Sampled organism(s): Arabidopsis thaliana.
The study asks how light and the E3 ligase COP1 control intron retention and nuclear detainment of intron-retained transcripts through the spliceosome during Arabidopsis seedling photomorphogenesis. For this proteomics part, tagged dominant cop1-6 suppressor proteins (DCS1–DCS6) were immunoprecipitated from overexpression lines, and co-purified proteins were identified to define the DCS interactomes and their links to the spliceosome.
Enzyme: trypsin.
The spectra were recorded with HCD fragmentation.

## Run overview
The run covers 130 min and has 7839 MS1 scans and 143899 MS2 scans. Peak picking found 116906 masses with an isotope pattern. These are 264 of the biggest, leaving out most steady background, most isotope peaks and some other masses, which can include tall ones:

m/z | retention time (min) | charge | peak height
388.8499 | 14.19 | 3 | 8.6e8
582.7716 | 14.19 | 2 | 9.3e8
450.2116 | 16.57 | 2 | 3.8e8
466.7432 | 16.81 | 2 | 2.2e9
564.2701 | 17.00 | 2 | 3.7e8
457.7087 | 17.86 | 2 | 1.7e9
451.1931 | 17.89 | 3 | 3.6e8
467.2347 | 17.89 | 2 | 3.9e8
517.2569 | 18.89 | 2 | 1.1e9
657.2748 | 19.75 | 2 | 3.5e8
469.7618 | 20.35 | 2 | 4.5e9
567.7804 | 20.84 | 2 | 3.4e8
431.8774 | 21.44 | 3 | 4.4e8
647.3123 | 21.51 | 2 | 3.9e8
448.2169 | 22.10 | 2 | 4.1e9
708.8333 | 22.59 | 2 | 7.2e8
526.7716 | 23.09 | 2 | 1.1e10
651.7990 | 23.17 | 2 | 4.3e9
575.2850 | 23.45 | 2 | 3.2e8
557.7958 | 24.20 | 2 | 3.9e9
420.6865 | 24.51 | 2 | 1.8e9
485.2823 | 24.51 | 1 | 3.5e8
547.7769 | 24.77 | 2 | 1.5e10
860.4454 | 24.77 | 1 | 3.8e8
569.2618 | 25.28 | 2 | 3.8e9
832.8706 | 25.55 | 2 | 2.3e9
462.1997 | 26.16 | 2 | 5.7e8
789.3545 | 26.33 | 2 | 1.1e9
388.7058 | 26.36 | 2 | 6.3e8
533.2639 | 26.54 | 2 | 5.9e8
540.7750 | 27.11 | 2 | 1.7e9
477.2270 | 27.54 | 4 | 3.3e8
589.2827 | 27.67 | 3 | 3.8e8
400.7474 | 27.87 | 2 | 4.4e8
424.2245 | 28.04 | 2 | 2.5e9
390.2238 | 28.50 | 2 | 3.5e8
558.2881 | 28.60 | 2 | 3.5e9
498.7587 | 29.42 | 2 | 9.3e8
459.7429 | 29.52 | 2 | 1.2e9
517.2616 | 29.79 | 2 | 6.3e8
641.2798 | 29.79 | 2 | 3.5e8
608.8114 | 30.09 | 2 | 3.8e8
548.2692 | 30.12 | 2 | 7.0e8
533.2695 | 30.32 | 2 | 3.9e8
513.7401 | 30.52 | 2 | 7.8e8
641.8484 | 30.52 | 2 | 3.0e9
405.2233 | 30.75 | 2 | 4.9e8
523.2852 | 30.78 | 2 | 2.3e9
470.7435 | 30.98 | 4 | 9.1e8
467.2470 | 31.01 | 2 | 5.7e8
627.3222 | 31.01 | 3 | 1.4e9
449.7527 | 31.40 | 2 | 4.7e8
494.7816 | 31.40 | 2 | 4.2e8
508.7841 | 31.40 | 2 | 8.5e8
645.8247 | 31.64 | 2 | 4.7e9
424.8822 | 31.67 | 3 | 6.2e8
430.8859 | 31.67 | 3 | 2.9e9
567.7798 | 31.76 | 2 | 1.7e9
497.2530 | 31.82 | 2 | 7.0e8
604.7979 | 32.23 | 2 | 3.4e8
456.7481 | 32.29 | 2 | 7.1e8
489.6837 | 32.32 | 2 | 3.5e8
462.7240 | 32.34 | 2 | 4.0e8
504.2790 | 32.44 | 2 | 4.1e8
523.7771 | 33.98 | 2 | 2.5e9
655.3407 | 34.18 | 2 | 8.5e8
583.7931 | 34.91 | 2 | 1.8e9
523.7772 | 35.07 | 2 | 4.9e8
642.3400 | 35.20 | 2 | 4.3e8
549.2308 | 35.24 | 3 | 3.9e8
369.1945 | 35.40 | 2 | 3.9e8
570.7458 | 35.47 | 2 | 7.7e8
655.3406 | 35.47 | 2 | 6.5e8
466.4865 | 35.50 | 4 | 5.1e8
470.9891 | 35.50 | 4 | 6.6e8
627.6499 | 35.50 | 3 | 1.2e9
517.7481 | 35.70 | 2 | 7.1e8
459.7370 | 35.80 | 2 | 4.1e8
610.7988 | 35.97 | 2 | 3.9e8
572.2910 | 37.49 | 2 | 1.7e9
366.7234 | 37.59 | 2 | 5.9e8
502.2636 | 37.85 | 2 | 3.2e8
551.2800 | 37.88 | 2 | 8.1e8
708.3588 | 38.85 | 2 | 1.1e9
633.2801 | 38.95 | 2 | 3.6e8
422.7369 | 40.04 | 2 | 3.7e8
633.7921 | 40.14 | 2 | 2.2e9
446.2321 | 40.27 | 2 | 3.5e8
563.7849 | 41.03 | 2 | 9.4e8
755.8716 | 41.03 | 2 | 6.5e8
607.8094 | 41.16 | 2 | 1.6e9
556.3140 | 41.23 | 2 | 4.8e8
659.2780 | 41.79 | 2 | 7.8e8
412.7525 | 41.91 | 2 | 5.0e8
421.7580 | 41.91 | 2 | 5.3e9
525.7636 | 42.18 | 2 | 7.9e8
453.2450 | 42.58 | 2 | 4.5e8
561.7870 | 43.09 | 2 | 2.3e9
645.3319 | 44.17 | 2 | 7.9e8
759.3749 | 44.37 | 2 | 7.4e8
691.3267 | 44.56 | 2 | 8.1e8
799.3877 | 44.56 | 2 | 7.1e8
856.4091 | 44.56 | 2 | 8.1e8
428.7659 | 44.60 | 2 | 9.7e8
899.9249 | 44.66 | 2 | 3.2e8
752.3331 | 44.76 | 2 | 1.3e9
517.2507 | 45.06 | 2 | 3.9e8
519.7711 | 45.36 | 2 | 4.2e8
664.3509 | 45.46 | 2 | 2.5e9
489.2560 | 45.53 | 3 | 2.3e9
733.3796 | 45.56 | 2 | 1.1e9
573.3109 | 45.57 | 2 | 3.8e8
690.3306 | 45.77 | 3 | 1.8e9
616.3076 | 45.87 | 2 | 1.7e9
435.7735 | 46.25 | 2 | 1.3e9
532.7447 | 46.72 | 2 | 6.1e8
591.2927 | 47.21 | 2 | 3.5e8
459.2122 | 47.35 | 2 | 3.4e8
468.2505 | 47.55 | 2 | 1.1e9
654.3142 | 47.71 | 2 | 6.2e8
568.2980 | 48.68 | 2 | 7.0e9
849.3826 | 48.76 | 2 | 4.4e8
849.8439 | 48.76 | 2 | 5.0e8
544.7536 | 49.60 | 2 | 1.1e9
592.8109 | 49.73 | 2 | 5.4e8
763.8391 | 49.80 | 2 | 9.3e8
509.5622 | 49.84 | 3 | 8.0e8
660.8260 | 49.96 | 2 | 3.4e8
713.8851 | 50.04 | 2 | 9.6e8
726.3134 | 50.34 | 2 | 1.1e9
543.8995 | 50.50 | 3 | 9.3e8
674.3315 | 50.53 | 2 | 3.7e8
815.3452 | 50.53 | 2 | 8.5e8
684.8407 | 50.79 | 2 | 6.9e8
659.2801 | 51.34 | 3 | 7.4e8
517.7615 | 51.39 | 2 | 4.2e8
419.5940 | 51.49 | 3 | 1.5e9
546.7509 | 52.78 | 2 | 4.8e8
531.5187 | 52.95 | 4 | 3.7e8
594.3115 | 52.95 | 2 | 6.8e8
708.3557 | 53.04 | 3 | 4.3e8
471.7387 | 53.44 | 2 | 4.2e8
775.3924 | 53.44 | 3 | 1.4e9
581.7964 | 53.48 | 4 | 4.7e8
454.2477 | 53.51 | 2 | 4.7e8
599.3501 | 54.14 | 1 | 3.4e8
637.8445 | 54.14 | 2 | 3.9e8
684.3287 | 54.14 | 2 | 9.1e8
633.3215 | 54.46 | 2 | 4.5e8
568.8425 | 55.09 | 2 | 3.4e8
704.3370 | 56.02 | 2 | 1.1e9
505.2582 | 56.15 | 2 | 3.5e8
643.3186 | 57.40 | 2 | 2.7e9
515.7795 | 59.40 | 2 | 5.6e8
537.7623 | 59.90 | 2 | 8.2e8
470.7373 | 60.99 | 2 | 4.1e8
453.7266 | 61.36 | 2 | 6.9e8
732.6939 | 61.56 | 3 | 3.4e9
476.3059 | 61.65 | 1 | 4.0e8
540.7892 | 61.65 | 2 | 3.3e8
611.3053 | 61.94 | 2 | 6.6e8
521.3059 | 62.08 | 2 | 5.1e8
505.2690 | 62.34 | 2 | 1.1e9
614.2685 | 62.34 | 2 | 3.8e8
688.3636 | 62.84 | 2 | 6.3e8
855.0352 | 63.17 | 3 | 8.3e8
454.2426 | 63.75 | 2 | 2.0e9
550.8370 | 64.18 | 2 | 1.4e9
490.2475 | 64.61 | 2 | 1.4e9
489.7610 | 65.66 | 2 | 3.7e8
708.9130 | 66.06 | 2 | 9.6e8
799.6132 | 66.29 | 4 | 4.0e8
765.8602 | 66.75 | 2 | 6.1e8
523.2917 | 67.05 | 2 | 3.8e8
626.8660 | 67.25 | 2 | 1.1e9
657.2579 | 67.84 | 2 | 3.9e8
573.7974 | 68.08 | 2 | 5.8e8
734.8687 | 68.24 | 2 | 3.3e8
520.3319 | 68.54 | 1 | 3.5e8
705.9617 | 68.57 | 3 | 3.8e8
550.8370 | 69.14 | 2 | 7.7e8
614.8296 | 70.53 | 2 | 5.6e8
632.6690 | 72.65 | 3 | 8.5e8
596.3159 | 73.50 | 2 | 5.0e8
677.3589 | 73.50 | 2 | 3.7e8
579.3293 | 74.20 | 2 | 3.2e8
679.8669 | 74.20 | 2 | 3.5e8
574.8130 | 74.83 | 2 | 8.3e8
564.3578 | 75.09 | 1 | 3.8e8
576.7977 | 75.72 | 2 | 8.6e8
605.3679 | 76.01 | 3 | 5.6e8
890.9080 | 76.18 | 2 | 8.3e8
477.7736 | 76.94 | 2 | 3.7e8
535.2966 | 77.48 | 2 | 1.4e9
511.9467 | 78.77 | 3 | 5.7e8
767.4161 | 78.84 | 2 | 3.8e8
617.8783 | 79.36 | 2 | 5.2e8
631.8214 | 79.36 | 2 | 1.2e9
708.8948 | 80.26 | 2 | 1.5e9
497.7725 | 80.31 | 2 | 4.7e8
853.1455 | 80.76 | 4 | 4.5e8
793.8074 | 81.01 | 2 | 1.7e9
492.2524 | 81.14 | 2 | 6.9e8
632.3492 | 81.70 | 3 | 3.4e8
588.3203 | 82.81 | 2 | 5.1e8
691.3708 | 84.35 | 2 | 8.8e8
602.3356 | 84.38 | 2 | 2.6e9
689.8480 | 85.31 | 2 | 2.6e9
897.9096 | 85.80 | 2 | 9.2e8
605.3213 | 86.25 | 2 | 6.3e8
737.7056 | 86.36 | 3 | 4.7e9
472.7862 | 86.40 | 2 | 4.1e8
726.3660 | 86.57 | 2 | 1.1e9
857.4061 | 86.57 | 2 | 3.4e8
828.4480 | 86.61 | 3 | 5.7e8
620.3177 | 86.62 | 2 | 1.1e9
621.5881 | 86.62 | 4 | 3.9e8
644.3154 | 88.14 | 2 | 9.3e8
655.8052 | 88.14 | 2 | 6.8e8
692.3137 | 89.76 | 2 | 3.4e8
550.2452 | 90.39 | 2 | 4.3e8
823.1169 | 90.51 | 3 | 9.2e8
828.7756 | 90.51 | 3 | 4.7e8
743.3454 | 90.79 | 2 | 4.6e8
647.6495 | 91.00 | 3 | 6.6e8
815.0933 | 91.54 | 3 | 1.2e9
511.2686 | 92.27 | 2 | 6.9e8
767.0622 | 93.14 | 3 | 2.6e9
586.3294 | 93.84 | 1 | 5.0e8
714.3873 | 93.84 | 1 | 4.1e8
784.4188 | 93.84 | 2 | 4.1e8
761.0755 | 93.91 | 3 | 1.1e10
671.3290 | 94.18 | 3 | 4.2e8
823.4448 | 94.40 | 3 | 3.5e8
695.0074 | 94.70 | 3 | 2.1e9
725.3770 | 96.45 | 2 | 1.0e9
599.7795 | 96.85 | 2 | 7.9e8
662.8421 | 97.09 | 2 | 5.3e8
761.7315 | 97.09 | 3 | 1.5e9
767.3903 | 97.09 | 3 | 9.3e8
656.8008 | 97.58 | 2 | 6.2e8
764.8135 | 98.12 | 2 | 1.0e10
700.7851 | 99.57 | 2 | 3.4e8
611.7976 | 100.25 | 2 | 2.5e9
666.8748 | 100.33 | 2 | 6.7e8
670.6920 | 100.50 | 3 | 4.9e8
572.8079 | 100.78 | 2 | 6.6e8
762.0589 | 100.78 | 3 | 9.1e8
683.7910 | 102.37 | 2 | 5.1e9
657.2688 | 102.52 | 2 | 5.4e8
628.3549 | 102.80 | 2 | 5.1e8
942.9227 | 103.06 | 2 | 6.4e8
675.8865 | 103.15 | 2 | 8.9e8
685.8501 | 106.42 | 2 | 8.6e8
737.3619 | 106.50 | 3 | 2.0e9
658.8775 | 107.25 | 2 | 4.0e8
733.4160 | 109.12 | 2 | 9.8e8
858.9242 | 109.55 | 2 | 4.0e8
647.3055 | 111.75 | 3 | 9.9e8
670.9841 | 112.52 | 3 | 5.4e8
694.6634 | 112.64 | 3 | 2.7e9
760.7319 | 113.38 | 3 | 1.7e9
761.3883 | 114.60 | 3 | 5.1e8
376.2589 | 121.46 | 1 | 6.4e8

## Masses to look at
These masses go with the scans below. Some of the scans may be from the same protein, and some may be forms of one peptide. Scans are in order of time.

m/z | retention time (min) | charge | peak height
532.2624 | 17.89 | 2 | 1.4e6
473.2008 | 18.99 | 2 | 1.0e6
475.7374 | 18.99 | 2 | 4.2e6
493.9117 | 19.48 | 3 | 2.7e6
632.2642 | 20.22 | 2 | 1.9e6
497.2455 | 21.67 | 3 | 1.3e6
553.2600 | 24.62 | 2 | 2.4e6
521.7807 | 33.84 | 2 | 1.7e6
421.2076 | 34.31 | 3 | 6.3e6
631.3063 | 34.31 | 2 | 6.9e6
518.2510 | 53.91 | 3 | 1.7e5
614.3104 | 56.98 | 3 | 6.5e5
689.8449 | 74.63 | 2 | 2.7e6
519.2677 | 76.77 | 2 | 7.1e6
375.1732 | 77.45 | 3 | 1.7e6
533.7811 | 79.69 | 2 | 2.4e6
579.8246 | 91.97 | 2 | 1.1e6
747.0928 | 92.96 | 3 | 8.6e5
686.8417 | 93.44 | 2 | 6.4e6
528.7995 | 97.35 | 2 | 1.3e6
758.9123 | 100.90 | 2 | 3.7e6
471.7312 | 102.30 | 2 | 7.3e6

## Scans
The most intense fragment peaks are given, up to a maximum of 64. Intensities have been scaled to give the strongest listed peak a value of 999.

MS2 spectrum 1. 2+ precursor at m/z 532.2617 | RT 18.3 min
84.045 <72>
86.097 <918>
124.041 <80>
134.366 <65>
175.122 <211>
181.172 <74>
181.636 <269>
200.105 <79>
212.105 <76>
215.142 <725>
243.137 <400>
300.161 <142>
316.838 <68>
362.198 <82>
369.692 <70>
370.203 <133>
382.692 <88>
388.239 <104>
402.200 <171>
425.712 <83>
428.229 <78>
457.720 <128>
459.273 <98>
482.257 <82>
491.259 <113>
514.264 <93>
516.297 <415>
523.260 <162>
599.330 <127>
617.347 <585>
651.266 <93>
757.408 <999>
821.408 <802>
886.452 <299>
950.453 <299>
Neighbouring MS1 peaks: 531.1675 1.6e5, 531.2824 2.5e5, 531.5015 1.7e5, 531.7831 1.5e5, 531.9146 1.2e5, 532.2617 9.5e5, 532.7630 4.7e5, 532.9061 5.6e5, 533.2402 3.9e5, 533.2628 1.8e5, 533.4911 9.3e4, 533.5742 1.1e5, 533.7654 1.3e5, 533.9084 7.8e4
Peak assignments:
175.122	y1
388.239	y3
459.273	y4
516.297	y5
617.347	y6
382.692	y7^2+
821.408	y8
950.453	y9
243.137	b2
300.161	b3
599.330	y6-18
757.408	y8-64
402.200	y8-18^2+
886.452	y9-64
215.142	a2
84.045	immonium E-18
86.097	immonium L/I
Best match: IEGM(ox)TGANVR (prob. 0.99)
Source protein: Transcription factor Pur-alpha 1 (PURA1, Q9SKZ1)

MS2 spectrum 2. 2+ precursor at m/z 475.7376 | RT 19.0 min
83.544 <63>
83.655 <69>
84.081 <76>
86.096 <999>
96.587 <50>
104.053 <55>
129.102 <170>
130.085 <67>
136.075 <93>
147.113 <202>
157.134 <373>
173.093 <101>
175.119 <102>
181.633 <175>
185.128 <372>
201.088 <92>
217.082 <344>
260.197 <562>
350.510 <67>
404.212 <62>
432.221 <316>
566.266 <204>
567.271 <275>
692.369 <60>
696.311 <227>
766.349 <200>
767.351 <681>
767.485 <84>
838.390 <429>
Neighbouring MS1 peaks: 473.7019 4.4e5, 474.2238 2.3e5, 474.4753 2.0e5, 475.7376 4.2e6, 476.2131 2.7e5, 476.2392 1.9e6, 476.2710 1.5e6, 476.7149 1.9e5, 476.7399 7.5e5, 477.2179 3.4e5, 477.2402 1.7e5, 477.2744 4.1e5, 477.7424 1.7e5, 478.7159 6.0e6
Peak assignments: nothing assigned
Best match: not identified

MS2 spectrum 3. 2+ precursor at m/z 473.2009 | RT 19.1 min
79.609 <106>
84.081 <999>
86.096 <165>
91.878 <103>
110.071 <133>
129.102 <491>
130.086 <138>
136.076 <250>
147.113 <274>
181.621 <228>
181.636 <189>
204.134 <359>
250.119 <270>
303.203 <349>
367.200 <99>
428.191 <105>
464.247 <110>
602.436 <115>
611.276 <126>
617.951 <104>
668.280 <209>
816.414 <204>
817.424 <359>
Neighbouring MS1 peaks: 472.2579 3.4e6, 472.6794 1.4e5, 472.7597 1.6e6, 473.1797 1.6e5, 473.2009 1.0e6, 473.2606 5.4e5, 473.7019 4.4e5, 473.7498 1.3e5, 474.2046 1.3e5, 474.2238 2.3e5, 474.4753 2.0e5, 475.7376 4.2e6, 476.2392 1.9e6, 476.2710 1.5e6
Peak assignments:
147.113	y1
204.134	y2
367.200	y3
611.276	y5
668.280	y6
129.102	y1-18
130.086	y1-17
250.119	a2
84.081	immonium K-17
136.076	immonium Y
Best match: NYGEDYGK (prob. 0.99)
Source protein: Large ribosomal subunit protein eL14z (RPL14A, Q9SIM4)

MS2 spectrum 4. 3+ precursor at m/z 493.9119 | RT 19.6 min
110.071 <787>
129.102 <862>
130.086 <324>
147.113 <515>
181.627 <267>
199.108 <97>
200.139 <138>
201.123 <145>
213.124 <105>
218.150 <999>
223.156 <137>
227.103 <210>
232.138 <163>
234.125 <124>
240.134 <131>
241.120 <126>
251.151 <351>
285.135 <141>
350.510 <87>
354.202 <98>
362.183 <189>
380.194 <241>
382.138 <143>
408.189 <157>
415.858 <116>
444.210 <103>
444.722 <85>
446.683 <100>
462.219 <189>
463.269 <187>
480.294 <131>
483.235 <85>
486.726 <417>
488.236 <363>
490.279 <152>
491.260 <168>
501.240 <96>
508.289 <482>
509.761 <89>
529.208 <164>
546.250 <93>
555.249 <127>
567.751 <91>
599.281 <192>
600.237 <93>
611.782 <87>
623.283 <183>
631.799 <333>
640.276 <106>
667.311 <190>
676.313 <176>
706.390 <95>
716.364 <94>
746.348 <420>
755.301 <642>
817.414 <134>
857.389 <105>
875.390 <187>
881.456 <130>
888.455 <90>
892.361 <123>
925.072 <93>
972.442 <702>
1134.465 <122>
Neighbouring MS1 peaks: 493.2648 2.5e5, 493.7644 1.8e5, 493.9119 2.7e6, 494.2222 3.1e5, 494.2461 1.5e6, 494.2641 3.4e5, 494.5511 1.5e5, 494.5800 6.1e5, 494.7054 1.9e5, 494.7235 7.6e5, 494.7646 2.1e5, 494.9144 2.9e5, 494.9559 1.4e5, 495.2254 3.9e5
Peak assignments:
147.113	y1
218.150	y2
462.219	y4
599.281	y5
746.348	y6
875.390	y7
972.442	y8
486.726	y8^2+
555.249	y9^2+
676.313	y11^2+
508.289	b4
881.456	b7
509.761	b8^2+
631.799	b10^2+
667.311	b11^2+
129.102	y1-18
130.086	y1-17
200.139	y2-18
201.123	y2-17
444.210	y4-18
857.389	y7-18
546.250	y9-18^2+
240.134	b2-18
241.120	b2-17
354.202	b3-17
490.279	b4-18
491.260	b4-17
716.364	b6-18
501.240	b8-17^2+
623.283	b10-17^2+
480.294	a4
488.236	prec-17^3+
199.108	int(PE-28)
223.156	int(LH-28)
227.103	int(PE)
251.151	int(LH)
285.135	int(FH)
362.183	int(ELH-18)
380.194	int(ELH)
382.138	int(HED)
529.208	int(FHED)
640.276	int(PEFHE)
755.301	int(PEFHED)
110.071	immonium H
Best match: KELHPEFHEDAK (prob. 0.99)
Source protein: Large ribosomal subunit protein bL31c (RPL31, Q9FWS4)

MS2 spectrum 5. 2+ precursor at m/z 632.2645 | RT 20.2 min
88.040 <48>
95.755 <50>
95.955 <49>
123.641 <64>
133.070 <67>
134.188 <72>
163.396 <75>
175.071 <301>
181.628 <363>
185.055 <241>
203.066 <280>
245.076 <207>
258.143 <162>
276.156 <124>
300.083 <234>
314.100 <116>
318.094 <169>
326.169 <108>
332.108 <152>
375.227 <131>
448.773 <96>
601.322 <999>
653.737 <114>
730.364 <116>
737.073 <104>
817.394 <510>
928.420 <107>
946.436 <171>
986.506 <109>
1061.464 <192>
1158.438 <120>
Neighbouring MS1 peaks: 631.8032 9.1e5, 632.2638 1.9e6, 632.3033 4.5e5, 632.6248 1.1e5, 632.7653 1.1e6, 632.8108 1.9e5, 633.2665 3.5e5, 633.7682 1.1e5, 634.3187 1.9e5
Peak assignments:
276.156	y2
375.227	y3
601.322	y5
730.364	y6
817.394	y7
946.436	y8
1061.464	y9
203.066	b2
318.094	b3
258.143	y2-18
928.420	y8-18
185.055	b2-18
300.083	b3-18
88.040	a1
175.071	a2
245.076	int(DE)
314.100	int(SDE-18)
326.169	int(PEV)
332.108	int(SDE)
Best match: DSDESEPEVEK (prob. 0.99)
Source protein: Transmembrane CLPTM1 family protein (At5g23575, A0A5S9Y6K4)

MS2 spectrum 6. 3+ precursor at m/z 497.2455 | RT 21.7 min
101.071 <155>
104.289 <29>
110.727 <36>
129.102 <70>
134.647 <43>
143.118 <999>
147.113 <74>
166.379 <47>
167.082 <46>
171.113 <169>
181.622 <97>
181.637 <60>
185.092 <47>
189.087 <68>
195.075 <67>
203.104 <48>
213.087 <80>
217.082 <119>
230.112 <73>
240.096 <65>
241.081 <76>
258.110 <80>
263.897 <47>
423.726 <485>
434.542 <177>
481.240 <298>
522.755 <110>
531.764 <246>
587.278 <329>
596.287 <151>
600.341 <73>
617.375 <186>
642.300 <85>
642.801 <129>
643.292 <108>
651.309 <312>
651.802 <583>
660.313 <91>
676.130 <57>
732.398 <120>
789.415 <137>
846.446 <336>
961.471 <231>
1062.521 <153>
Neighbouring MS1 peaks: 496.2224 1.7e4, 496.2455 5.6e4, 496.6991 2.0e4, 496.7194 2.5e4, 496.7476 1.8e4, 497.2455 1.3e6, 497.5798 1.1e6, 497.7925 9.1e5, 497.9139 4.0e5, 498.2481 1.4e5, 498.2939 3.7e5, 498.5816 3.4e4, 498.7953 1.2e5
Peak assignments:
147.113	y1
617.375	y5
732.398	y6
789.415	y7
846.446	y8
423.726	y8^2+
961.471	y9
481.240	y9^2+
1062.521	y10
531.764	y10^2+
596.287	y11^2+
660.313	y12^2+
171.113	b2
129.102	y1-18
600.341	y5-17
522.755	y10-18^2+
587.278	y11-18^2+
651.309	y12-18^2+
651.802	y12-17^2+
143.118	a2
189.087	int(TD-28)
217.082	int(TD)
230.112	int(QE-28)
240.096	int(QE-18)
258.110	int(QE)
101.071	immonium Q
Best match: GLQETDGGDSNRLK (prob. 0.99)
Source protein: Beta-D-xylosidase 4 (BXL4, Q9FLG1)

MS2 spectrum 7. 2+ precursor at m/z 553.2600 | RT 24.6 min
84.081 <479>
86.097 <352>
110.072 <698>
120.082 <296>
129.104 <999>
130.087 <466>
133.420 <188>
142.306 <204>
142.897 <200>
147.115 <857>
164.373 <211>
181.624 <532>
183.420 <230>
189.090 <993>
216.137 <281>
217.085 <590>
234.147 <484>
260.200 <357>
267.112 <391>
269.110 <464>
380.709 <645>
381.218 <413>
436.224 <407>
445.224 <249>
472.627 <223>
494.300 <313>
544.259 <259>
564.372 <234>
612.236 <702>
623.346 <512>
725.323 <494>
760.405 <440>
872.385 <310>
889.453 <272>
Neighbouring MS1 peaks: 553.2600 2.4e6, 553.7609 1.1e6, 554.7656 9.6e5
Peak assignments:
147.115	y1
234.147	y2
381.218	y3
494.300	y4
623.346	y5
760.405	y6
380.709	y6^2+
889.453	y7
445.224	y7^2+
217.085	b2
612.236	b5
725.323	b6
872.385	b7
129.104	y1-18
130.087	y1-17
216.137	y2-18
436.224	y7-18^2+
189.090	a2
544.259	prec-18^2+
267.112	int(EH)
84.081	immonium K-17
86.097	immonium L/I
110.072	immonium H
120.082	immonium F
Best match: SEEHELFSK (prob. 0.99)
Source protein: Transcription factor Pur-alpha 1 (PURA1, Q9SKZ1)

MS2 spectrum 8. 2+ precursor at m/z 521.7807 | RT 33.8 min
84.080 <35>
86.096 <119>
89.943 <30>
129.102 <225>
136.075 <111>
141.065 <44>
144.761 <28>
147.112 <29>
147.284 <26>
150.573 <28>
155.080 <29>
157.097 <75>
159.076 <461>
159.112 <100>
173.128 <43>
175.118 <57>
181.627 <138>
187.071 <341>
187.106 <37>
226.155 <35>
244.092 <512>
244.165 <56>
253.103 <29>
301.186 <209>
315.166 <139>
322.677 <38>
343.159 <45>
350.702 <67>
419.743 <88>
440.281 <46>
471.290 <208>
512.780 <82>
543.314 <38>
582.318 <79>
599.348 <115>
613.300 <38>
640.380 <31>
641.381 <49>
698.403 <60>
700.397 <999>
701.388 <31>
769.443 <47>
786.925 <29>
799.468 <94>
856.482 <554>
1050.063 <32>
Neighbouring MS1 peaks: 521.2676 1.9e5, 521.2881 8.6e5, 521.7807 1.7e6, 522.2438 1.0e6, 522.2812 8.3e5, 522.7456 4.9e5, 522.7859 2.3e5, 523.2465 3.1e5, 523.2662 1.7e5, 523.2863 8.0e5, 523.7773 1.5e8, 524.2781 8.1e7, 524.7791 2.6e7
Peak assignments:
147.112	y1
244.165	y2
301.186	y3
471.290	y5
599.348	y6
700.397	y7
350.702	y7^2+
799.468	y8
856.482	y9
187.071	b2
244.092	b3
343.159	b4
129.102	y1-18
226.155	y2-18
582.318	y6-17
419.743	y9-18^2+
159.076	a2
315.166	a4
155.080	int(GP)
157.097	int(GV)
84.080	immonium K-17
86.096	immonium L/I
Best match: DAGVTQGLGPK (prob. 0.99)
Source protein: At1g29530 (At1g29530, Q6NL08)

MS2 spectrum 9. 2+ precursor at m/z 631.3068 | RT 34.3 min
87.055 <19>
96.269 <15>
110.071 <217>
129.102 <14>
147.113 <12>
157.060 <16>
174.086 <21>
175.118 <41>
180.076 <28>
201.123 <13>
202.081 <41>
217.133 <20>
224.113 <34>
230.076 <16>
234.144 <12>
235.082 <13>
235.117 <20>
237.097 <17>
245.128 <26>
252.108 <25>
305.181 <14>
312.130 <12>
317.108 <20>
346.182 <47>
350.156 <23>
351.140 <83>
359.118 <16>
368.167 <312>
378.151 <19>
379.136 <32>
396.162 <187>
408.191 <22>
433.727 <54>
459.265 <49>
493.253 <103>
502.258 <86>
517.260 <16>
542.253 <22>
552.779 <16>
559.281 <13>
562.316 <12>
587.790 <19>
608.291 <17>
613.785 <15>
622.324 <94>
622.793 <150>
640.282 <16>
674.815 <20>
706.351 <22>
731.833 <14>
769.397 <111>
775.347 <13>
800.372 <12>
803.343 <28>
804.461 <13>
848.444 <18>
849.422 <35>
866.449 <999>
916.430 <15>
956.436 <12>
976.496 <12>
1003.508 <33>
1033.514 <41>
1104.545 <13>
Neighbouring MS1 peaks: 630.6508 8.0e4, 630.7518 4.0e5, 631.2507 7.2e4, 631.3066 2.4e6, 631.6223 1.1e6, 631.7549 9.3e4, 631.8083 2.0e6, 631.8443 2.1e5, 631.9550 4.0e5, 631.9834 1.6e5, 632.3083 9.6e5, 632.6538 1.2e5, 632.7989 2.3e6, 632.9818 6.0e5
Peak assignments:
175.118	y1
346.182	y3
459.265	y4
622.324	y5
769.397	y6
866.449	y7
433.727	y7^2+
1003.508	y8
502.258	y8^2+
559.281	y9^2+
587.790	y10^2+
396.162	b4
640.282	b6
803.343	b7
916.430	b8
849.422	y7-17
378.151	b4-18
379.136	b4-17
312.130	b6-17^2+
368.167	a4
775.347	a7
622.793	prec-17^2+
217.133	int(PF-28)
224.113	int(NH-28)
235.117	int(HP)
245.128	int(PF)
252.108	int(NH)
408.191	int(PFY)
87.055	immonium N
110.071	immonium H
Best match: SGNHPFYLGNR (prob. 0.99)
Source protein: Large ribosomal subunit protein bL31c (RPL31, Q9FWS4)

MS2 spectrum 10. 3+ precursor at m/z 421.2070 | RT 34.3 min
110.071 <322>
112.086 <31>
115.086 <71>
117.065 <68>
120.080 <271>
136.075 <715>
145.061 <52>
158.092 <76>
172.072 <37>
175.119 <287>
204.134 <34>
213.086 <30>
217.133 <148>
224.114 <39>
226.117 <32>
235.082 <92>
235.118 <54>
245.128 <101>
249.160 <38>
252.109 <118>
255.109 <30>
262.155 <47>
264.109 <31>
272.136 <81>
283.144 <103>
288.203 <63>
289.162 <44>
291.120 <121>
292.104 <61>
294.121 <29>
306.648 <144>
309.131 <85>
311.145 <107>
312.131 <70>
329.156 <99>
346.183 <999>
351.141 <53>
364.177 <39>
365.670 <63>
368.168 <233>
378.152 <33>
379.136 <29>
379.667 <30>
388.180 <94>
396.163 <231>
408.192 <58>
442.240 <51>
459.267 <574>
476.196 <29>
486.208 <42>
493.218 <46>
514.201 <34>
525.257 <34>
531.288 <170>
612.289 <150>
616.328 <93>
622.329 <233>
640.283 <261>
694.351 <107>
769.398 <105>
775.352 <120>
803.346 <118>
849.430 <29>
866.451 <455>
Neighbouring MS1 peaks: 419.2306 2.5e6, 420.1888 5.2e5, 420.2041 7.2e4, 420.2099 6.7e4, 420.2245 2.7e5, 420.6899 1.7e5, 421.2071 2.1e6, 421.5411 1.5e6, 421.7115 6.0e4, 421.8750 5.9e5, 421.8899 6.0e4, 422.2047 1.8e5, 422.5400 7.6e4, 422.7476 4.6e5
Same neutral mass as scan 9, at another charge and at about the same time. Recurring here: that scan's b6, b7, y1, y3, y4, y5, y6 and y7.
Peak assignments:
175.119	y1
289.162	y2
346.183	y3
459.267	y4
622.329	y5
769.398	y6
866.451	y7
145.061	b2
396.163	b4
493.218	b5
640.283	b6
803.346	b7
158.092	y1-17
272.136	y2-17
329.156	y3-17
442.240	y4-17
849.430	y7-17
378.152	b4-18
379.136	b4-17
312.131	b6-17^2+
117.065	a2
368.168	a4
612.289	a6
775.352	a7
172.072	int(GN)
217.133	int(PF-28)
224.114	int(NH-28)
235.118	int(HP)
245.128	int(PF)
252.109	int(NH)
309.131	int(GNH)
408.192	int(PFY)
110.071	immonium H
112.086	immonium R-17
120.080	immonium F
136.075	immonium Y
Best match: SGNHPFYLGNR (prob. 0.99)
Source protein: Large ribosomal subunit protein bL31c (RPL31, Q9FWS4)

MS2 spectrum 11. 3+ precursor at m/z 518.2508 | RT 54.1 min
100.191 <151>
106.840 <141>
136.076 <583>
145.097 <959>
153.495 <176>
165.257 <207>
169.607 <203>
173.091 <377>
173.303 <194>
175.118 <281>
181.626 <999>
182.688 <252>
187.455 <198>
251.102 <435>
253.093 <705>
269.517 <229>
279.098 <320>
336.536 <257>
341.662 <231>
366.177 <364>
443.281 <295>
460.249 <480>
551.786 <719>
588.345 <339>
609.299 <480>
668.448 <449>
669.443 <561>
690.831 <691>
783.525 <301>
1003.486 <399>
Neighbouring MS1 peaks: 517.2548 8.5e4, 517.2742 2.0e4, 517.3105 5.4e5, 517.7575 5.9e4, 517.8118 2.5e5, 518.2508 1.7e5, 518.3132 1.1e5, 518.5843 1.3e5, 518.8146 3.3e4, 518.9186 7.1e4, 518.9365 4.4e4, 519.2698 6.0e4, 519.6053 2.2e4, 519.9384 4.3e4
Peak assignments:
175.118	y1
460.249	y4
588.345	y5
1003.486	y8
551.786	y9^2+
609.299	y10^2+
690.831	y11^2+
173.091	b2
145.097	a2
251.102	int(YD-28)
279.098	int(YD)
136.076	immonium Y
Best match: TAYDVDNWKGVER (prob. 0.99)
Source protein: Beta-D-xylosidase 4 (BXL4, Q9FLG1)

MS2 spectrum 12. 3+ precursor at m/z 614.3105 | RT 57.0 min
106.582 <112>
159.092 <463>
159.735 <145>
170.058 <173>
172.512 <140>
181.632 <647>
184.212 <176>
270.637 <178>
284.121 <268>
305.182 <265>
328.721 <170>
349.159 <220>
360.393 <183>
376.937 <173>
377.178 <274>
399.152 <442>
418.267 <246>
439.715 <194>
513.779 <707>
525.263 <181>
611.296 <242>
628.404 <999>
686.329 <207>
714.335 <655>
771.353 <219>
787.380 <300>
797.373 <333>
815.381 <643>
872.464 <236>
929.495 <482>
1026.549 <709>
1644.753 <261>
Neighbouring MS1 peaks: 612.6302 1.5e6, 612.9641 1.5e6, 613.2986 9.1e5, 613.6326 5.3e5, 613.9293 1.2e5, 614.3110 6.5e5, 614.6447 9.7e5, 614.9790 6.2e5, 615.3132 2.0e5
Peak assignments:
305.182	y3
418.267	y4
628.404	y6
929.495	y9
1026.549	y10
513.779	y10^2+
714.335	b6
815.381	b7
349.159	b6-17^2+
797.373	b7-18
399.152	int(PGED)
159.092	immonium W
Best match: WGRGQETPGEDPLLASK (prob. 0.90)
Source protein: Beta-D-xylosidase 4 (BXL4, Q9FLG1)

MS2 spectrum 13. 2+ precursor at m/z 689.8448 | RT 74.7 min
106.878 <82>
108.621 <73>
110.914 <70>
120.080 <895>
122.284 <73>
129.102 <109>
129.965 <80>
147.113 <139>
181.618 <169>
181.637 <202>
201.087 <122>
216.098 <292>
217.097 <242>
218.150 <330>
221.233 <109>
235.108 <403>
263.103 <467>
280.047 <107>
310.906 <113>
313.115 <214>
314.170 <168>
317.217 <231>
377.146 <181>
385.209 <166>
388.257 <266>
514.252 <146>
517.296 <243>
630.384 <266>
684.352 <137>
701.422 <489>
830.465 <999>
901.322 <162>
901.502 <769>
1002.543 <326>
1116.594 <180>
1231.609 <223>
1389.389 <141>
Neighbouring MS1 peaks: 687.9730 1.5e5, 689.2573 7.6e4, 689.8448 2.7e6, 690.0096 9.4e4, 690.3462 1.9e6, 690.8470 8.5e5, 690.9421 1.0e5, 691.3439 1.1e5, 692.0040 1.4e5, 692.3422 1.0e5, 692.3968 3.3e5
Peak assignments:
147.113	y1
218.150	y2
317.217	y3
388.257	y4
517.296	y5
630.384	y6
701.422	y7
830.465	y8
901.502	y9
1002.543	y10
1116.594	y11
1231.609	y12
263.103	b2
377.146	b3
129.102	y1-18
235.108	a2
201.087	int(AE)
216.098	int(NT)
314.170	int(EAL)
385.209	int(AEAL)
120.080	immonium F
Best match: FDNTAEALEAVAK (prob. 0.99)
Source protein: Probable nucleolar protein 5-1 (NOP5-1, O04658)

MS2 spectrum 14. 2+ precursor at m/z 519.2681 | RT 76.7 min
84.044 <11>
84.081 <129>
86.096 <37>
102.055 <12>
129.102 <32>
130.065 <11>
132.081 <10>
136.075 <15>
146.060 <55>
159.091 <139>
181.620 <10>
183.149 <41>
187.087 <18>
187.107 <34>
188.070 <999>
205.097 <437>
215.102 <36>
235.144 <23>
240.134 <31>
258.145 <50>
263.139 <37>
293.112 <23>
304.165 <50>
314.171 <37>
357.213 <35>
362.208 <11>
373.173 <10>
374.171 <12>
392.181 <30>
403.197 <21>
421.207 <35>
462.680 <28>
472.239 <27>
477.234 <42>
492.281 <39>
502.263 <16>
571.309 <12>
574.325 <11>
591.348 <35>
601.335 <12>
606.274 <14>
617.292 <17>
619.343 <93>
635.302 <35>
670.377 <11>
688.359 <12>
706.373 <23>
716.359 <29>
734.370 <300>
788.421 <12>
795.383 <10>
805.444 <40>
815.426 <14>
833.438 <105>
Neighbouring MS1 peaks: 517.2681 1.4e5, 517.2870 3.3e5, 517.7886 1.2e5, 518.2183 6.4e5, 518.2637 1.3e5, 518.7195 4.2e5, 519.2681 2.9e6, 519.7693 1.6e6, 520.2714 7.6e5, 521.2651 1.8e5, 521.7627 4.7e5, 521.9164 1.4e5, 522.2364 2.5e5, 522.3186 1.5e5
Peak assignments:
205.097	y1
304.165	y2
258.145	b2
421.207	b3
619.343	b5
734.370	b6
833.438	b7
187.087	y1-18
240.134	b2-18
403.197	b3-18
502.263	b4-18
601.335	b5-18
716.359	b6-18
815.426	b7-18
591.348	a5
706.373	a6
805.444	a7
187.107	int(VD-28)
215.102	int(VD)
235.144	int(YV-28)
263.139	int(YV)
293.112	int(EY)
314.171	int(VVD)
362.208	int(YVV)
374.171	int(EYV-18)
392.181	int(EYV)
477.234	int(YVVD)
84.044	immonium E-18
84.081	immonium K-17
102.055	immonium E
136.075	immonium Y
159.091	immonium W
Best match: KEYVVDVW (prob. 0.99)
Source protein: Large ribosomal subunit protein bL31c (RPL31, Q9FWS4)

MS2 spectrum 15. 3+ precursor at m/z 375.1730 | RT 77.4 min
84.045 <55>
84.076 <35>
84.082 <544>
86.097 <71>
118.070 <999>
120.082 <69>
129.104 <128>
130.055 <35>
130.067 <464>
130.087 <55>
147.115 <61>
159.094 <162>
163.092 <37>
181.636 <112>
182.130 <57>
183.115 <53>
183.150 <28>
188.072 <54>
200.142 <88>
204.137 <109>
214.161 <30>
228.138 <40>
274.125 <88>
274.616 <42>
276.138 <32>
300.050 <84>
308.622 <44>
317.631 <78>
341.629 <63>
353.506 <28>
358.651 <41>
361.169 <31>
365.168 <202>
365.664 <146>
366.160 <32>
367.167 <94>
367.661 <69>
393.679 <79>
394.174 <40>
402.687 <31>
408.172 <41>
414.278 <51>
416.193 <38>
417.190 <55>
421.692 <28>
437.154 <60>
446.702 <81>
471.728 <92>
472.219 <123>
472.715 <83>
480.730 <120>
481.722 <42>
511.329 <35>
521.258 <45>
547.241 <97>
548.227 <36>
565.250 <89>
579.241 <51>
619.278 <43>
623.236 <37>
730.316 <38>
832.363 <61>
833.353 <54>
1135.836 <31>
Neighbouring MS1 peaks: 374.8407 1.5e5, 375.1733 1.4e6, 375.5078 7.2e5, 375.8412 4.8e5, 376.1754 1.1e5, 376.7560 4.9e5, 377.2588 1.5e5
Peak assignments: nothing assigned
Best match: not identified

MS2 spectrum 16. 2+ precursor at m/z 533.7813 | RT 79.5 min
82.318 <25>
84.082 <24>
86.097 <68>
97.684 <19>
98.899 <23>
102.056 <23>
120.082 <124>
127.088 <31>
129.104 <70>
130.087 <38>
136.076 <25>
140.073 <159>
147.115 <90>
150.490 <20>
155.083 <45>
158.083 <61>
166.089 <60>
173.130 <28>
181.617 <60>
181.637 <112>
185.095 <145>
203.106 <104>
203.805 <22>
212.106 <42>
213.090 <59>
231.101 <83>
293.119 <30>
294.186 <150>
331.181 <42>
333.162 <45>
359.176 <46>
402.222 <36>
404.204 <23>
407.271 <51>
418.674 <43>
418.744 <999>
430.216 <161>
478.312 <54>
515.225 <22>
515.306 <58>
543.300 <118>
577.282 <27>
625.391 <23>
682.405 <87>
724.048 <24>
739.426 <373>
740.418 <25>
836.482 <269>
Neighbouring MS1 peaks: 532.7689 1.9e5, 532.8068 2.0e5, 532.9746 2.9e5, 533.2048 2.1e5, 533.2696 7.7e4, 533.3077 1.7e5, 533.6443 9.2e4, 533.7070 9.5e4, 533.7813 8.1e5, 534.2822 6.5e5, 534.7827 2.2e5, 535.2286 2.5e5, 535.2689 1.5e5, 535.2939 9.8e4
Peak assignments:
147.115	y1
294.186	y2
407.271	y3
478.312	y4
682.405	y6
739.426	y7
836.482	y8
418.744	y8^2+
231.101	b2
129.104	y1-18
130.087	y1-17
213.090	b2-18
102.056	a1
203.106	a2
127.088	int(PG-28)
155.083	int(PG)
212.106	int(PGG)
333.162	int(GGFA)
359.176	int(PGGF)
430.216	int(PGGFA)
543.300	int(PGGFAI)
84.082	immonium K-17
86.097	immonium L/I
120.082	immonium F
Best match: ETPGGFAIFK (prob. 0.99)
Source protein: Probable nucleolar protein 5-1 (NOP5-1, O04658)

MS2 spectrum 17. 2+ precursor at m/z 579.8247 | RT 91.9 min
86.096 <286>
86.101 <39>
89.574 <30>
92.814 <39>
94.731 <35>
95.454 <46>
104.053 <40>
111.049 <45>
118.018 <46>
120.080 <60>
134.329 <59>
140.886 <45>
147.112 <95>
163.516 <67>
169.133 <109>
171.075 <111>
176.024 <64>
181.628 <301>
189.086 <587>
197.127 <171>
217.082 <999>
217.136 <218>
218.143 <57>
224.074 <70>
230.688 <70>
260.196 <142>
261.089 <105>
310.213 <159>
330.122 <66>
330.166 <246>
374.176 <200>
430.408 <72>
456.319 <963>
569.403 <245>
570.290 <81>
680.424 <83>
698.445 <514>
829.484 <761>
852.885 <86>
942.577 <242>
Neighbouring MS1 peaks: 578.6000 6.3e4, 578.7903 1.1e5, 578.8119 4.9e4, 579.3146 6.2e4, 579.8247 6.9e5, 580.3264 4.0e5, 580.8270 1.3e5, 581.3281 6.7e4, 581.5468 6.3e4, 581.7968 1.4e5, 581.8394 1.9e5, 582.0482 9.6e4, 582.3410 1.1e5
Peak assignments:
147.112	y1
260.196	y2
456.319	y4
569.403	y5
698.445	y6
829.484	y7
942.577	y8
217.082	b2
330.166	b3
189.086	a2
169.133	int(PV-28)
197.127	int(PV)
261.089	int(ME)
310.213	int(IPV)
374.176	int(EIM)
86.096	immonium L/I
104.053	immonium M
Best match: SEIMEIPVLK (prob. 0.99)
Source protein: Large ribosomal subunit protein bL31c (RPL31, Q9FWS4)

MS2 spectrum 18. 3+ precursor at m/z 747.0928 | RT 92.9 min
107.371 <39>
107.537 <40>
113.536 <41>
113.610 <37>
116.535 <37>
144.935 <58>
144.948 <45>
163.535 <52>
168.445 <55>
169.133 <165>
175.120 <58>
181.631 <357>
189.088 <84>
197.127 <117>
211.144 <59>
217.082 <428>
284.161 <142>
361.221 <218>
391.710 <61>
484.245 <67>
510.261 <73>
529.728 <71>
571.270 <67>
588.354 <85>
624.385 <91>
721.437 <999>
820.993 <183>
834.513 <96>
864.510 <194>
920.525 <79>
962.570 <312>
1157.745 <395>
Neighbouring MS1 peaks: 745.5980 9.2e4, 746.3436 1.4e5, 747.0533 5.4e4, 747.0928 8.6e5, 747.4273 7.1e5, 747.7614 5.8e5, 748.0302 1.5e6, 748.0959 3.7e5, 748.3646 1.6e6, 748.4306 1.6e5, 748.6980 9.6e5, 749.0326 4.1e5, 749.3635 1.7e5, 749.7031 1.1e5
Peak assignments:
175.120	y1
624.385	y6
721.437	y7
361.221	y7^2+
1157.745	y11
820.993	y15^2+
864.510	y16^2+
962.570	y18^2+
217.082	b2
189.088	a2
169.133	int(VP-28)
197.127	int(VP)
211.144	int(PL)
284.161	int(PVS)
484.245	int(PEEK)
510.261	int(PVSPE)
Best match: SEVPVSPEEKPLLLPGPPVVR (prob. 0.90)
Source protein: At1g29530 (At1g29530, Q6NL08)

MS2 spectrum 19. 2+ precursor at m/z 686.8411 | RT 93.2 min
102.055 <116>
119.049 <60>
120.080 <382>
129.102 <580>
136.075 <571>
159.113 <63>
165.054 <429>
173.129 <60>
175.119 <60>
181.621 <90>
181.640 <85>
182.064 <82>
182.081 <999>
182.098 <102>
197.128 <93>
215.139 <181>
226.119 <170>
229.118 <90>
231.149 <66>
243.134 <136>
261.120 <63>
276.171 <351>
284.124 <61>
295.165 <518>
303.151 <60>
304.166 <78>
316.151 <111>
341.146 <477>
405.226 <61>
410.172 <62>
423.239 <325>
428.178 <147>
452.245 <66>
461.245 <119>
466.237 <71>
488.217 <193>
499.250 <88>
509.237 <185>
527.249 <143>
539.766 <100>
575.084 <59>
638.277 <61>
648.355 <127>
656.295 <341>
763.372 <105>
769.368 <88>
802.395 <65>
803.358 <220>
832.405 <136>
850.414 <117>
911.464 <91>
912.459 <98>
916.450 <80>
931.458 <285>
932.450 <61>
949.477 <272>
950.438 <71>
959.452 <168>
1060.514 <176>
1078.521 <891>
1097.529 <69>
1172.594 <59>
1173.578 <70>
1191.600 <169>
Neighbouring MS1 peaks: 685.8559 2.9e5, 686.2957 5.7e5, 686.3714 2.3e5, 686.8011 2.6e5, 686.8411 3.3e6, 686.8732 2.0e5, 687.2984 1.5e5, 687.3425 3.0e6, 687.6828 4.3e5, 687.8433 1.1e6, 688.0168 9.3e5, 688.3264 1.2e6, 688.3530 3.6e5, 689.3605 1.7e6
Peak assignments:
182.081	y1
295.165	y2
950.438	y8
1097.529	y9
276.171	b2
423.239	b3
648.355	b5
763.372	b6
850.414	b7
949.477	b8
1078.521	b9
539.766	b9^2+
1191.600	b10
405.226	b3-18
832.405	b7-18
931.458	b8-18
932.450	b8-17
466.237	b8-18^2+
1060.514	b9-18
1173.578	b10-18
215.139	int(EL-28)
226.119	int(PQ)
229.118	int(VE)
243.134	int(EL)
316.151	int(SVE)
341.146	int(PQD)
428.178	int(PQDS)
488.217	int(FPQD)
527.249	int(PQDSV)
102.055	immonium E
120.080	immonium F
136.075	immonium Y
Best match: FKFPQDSVELY (prob. 0.99)
Source protein: Small ribosomal subunit protein uS3x (RPS3C, Q9FJA6)

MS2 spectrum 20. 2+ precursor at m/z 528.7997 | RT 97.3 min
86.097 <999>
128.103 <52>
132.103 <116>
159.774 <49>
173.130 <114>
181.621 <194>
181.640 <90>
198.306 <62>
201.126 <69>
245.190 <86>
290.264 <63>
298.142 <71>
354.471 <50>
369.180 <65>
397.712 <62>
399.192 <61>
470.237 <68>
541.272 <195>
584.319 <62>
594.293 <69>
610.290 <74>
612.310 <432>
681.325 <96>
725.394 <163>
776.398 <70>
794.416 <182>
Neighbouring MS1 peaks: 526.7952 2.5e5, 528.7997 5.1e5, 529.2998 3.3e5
Peak assignments:
132.103	y1
245.190	y2
399.192	b4
470.237	b5
541.272	b6
612.310	b7
725.394	b8
594.293	b7-18
794.416	b9-18
173.130	int(IS-28)
201.126	int(IS)
298.142	int(PAE)
369.180	int(PAEA)
86.097	immonium L/I
Best match: TPAEAAAISIL (prob. 0.99)
Source protein: Beta-D-xylosidase 4 (BXL4, Q9FLG1)

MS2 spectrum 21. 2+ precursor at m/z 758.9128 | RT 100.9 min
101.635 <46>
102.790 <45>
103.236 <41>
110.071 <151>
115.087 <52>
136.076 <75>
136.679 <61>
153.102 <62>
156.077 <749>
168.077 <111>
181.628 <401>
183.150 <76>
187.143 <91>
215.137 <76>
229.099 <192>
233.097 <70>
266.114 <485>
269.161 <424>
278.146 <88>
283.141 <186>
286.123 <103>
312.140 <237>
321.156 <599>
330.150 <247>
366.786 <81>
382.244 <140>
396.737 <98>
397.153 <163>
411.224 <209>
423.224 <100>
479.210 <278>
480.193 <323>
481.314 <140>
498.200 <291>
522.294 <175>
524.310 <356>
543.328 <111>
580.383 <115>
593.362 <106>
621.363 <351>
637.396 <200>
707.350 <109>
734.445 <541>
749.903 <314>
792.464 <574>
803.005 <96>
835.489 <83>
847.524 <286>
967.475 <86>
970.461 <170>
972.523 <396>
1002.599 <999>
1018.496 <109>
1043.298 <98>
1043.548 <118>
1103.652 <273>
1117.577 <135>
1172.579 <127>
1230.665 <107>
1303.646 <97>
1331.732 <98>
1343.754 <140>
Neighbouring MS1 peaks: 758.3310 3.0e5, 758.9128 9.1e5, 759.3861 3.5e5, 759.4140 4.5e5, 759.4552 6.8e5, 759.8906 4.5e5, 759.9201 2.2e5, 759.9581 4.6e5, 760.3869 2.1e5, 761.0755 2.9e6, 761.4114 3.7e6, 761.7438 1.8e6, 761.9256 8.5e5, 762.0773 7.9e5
Peak assignments:
156.077	y1
269.161	y2
382.244	y3
481.314	y4
580.383	y5
792.464	y7
396.737	y7^2+
1002.599	y9
1103.652	y10
1331.732	y12
283.141	b3
543.328	y10-18^2+
168.077	b2-18
266.114	b3-17
397.153	b4-17
498.200	b5-17
707.350	b7-18
1018.496	b10-18
1117.577	b11-18
1230.665	b12-18
1343.754	b13-18
749.903	prec-18^2+
229.099	int(PM)
233.097	int(MT)
286.123	int(GPM)
312.140	int(PMT-18)
330.150	int(PMT)
411.224	int(PDVV)
423.224	int(PLPD)
522.294	int(PLPDV)
524.310	int(PDVVI)
621.363	int(PLPDVV)
637.396	int(PDVVII)
110.071	immonium H
Best match: QGPMTPLPDVVIIH (prob. 0.99)
Source protein: Small ribosomal subunit protein uS3x (RPS3C, Q9FJA6)

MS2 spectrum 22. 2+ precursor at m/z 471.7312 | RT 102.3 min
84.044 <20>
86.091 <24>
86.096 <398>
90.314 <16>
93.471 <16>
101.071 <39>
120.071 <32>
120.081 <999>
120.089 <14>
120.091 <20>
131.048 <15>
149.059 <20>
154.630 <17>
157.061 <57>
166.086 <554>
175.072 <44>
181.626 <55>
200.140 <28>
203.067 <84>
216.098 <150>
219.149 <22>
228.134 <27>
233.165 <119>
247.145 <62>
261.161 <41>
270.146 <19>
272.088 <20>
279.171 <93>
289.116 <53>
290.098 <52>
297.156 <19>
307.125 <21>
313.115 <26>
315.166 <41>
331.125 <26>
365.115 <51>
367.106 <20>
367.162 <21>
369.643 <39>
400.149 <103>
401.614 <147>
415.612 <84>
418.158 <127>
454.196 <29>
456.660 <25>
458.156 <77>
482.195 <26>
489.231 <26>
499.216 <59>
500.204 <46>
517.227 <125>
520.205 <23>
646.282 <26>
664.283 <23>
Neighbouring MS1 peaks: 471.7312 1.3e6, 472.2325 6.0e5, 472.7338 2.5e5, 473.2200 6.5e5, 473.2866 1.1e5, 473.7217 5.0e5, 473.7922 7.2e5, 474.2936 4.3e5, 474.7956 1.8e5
Peak assignments:
166.086	y1
279.171	y2
203.067	b2
290.098	b3
418.158	b4
517.227	b5
261.161	y2-18
272.088	b3-18
400.149	b4-18
499.216	b5-18
500.204	b5-17
646.282	b6-18
175.072	a2
489.231	a5
200.140	int(QV-28)
216.098	int(SQ)
219.149	int(VF-28)
228.134	int(QV)
247.145	int(VF)
297.156	int(SQV-18)
313.115	int(DSQ-18)
315.166	int(SQV)
331.125	int(DSQ)
84.044	immonium Q-17
86.096	immonium L/I
101.071	immonium Q
120.081	immonium F
Best match: SDSQVFLF (prob. 0.99)
Source protein: Large ribosomal subunit protein eL24y (RPL24B, P38666) (or a close relative)

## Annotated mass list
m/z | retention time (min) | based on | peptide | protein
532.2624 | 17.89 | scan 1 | IEGM(ox)TGANVR | PURA1
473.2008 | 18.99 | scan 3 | NYGEDYGK | RPL14A
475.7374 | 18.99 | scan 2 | unknown | -
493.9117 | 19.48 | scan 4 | KELHPEFHEDAK | RPL31
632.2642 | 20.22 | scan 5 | DSDESEPEVEK | Transmembrane CLPTM1 family protein (A0A5S9Y6K4)
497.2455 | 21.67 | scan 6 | GLQETDGGDSNRLK | BXL4
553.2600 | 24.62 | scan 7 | SEEHELFSK | PURA1
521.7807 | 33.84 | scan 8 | DAGVTQGLGPK | At1g29530 (Q6NL08)
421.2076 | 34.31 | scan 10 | SGNHPFYLGNR | RPL31
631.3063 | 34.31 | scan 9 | SGNHPFYLGNR | RPL31
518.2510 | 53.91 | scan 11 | TAYDVDNWKGVER | BXL4
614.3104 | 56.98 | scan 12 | WGRGQETPGEDPLLASK | BXL4
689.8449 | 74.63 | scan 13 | FDNTAEALEAVAK | NOP5-1
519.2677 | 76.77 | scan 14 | KEYVVDVW | RPL31
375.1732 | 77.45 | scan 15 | unknown | -
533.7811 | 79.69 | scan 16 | ETPGGFAIFK | NOP5-1
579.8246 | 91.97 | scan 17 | SEIMEIPVLK | RPL31
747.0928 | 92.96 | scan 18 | SEVPVSPEEKPLLLPGPPVVR | At1g29530 (Q6NL08)
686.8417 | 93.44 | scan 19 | FKFPQDSVELY | RPS3C
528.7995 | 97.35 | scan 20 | TPAEAAAISIL | BXL4
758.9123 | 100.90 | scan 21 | QGPMTPLPDVVIIH | RPS3C
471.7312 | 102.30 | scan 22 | SDSQVFLF | RPL24B (or a close relative)

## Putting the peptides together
- Scans 1 and 7: 2 peptides of Transcription factor Pur-alpha 1 (PURA1, Q9SKZ1). These scans cover residues 89-97 and 280-289 of its 296 residues.
- Scans 4, 9, 10, 14 and 17: 4 peptides of Large ribosomal subunit protein bL31c (RPL31, Q9FWS4). These scans cover residues 51-62, 78-96 and 117-126 of its 144 residues.
- Scans 6, 11, 12 and 20: 4 peptides of Beta-D-xylosidase 4 (BXL4, Q9FLG1). These scans cover residues 182-198, 206-219, 228-240 and 324-334 of its 784 residues.
- Scans 8 and 18: 2 peptides of At1g29530 (At1g29530, Q6NL08). These scans cover residues 77-87 and 197-217 of its 236 residues.
- Scans 13 and 16: 2 peptides of Probable nucleolar protein 5-1 (NOP5-1, O04658). These scans cover residues 6-15 and 50-62 of its 533 residues.
- Scans 19 and 21: 2 peptides of Small ribosomal subunit protein uS3x (RPS3C, Q9FJA6). These scans cover residues 77-87 and 198-211 of its 248 residues.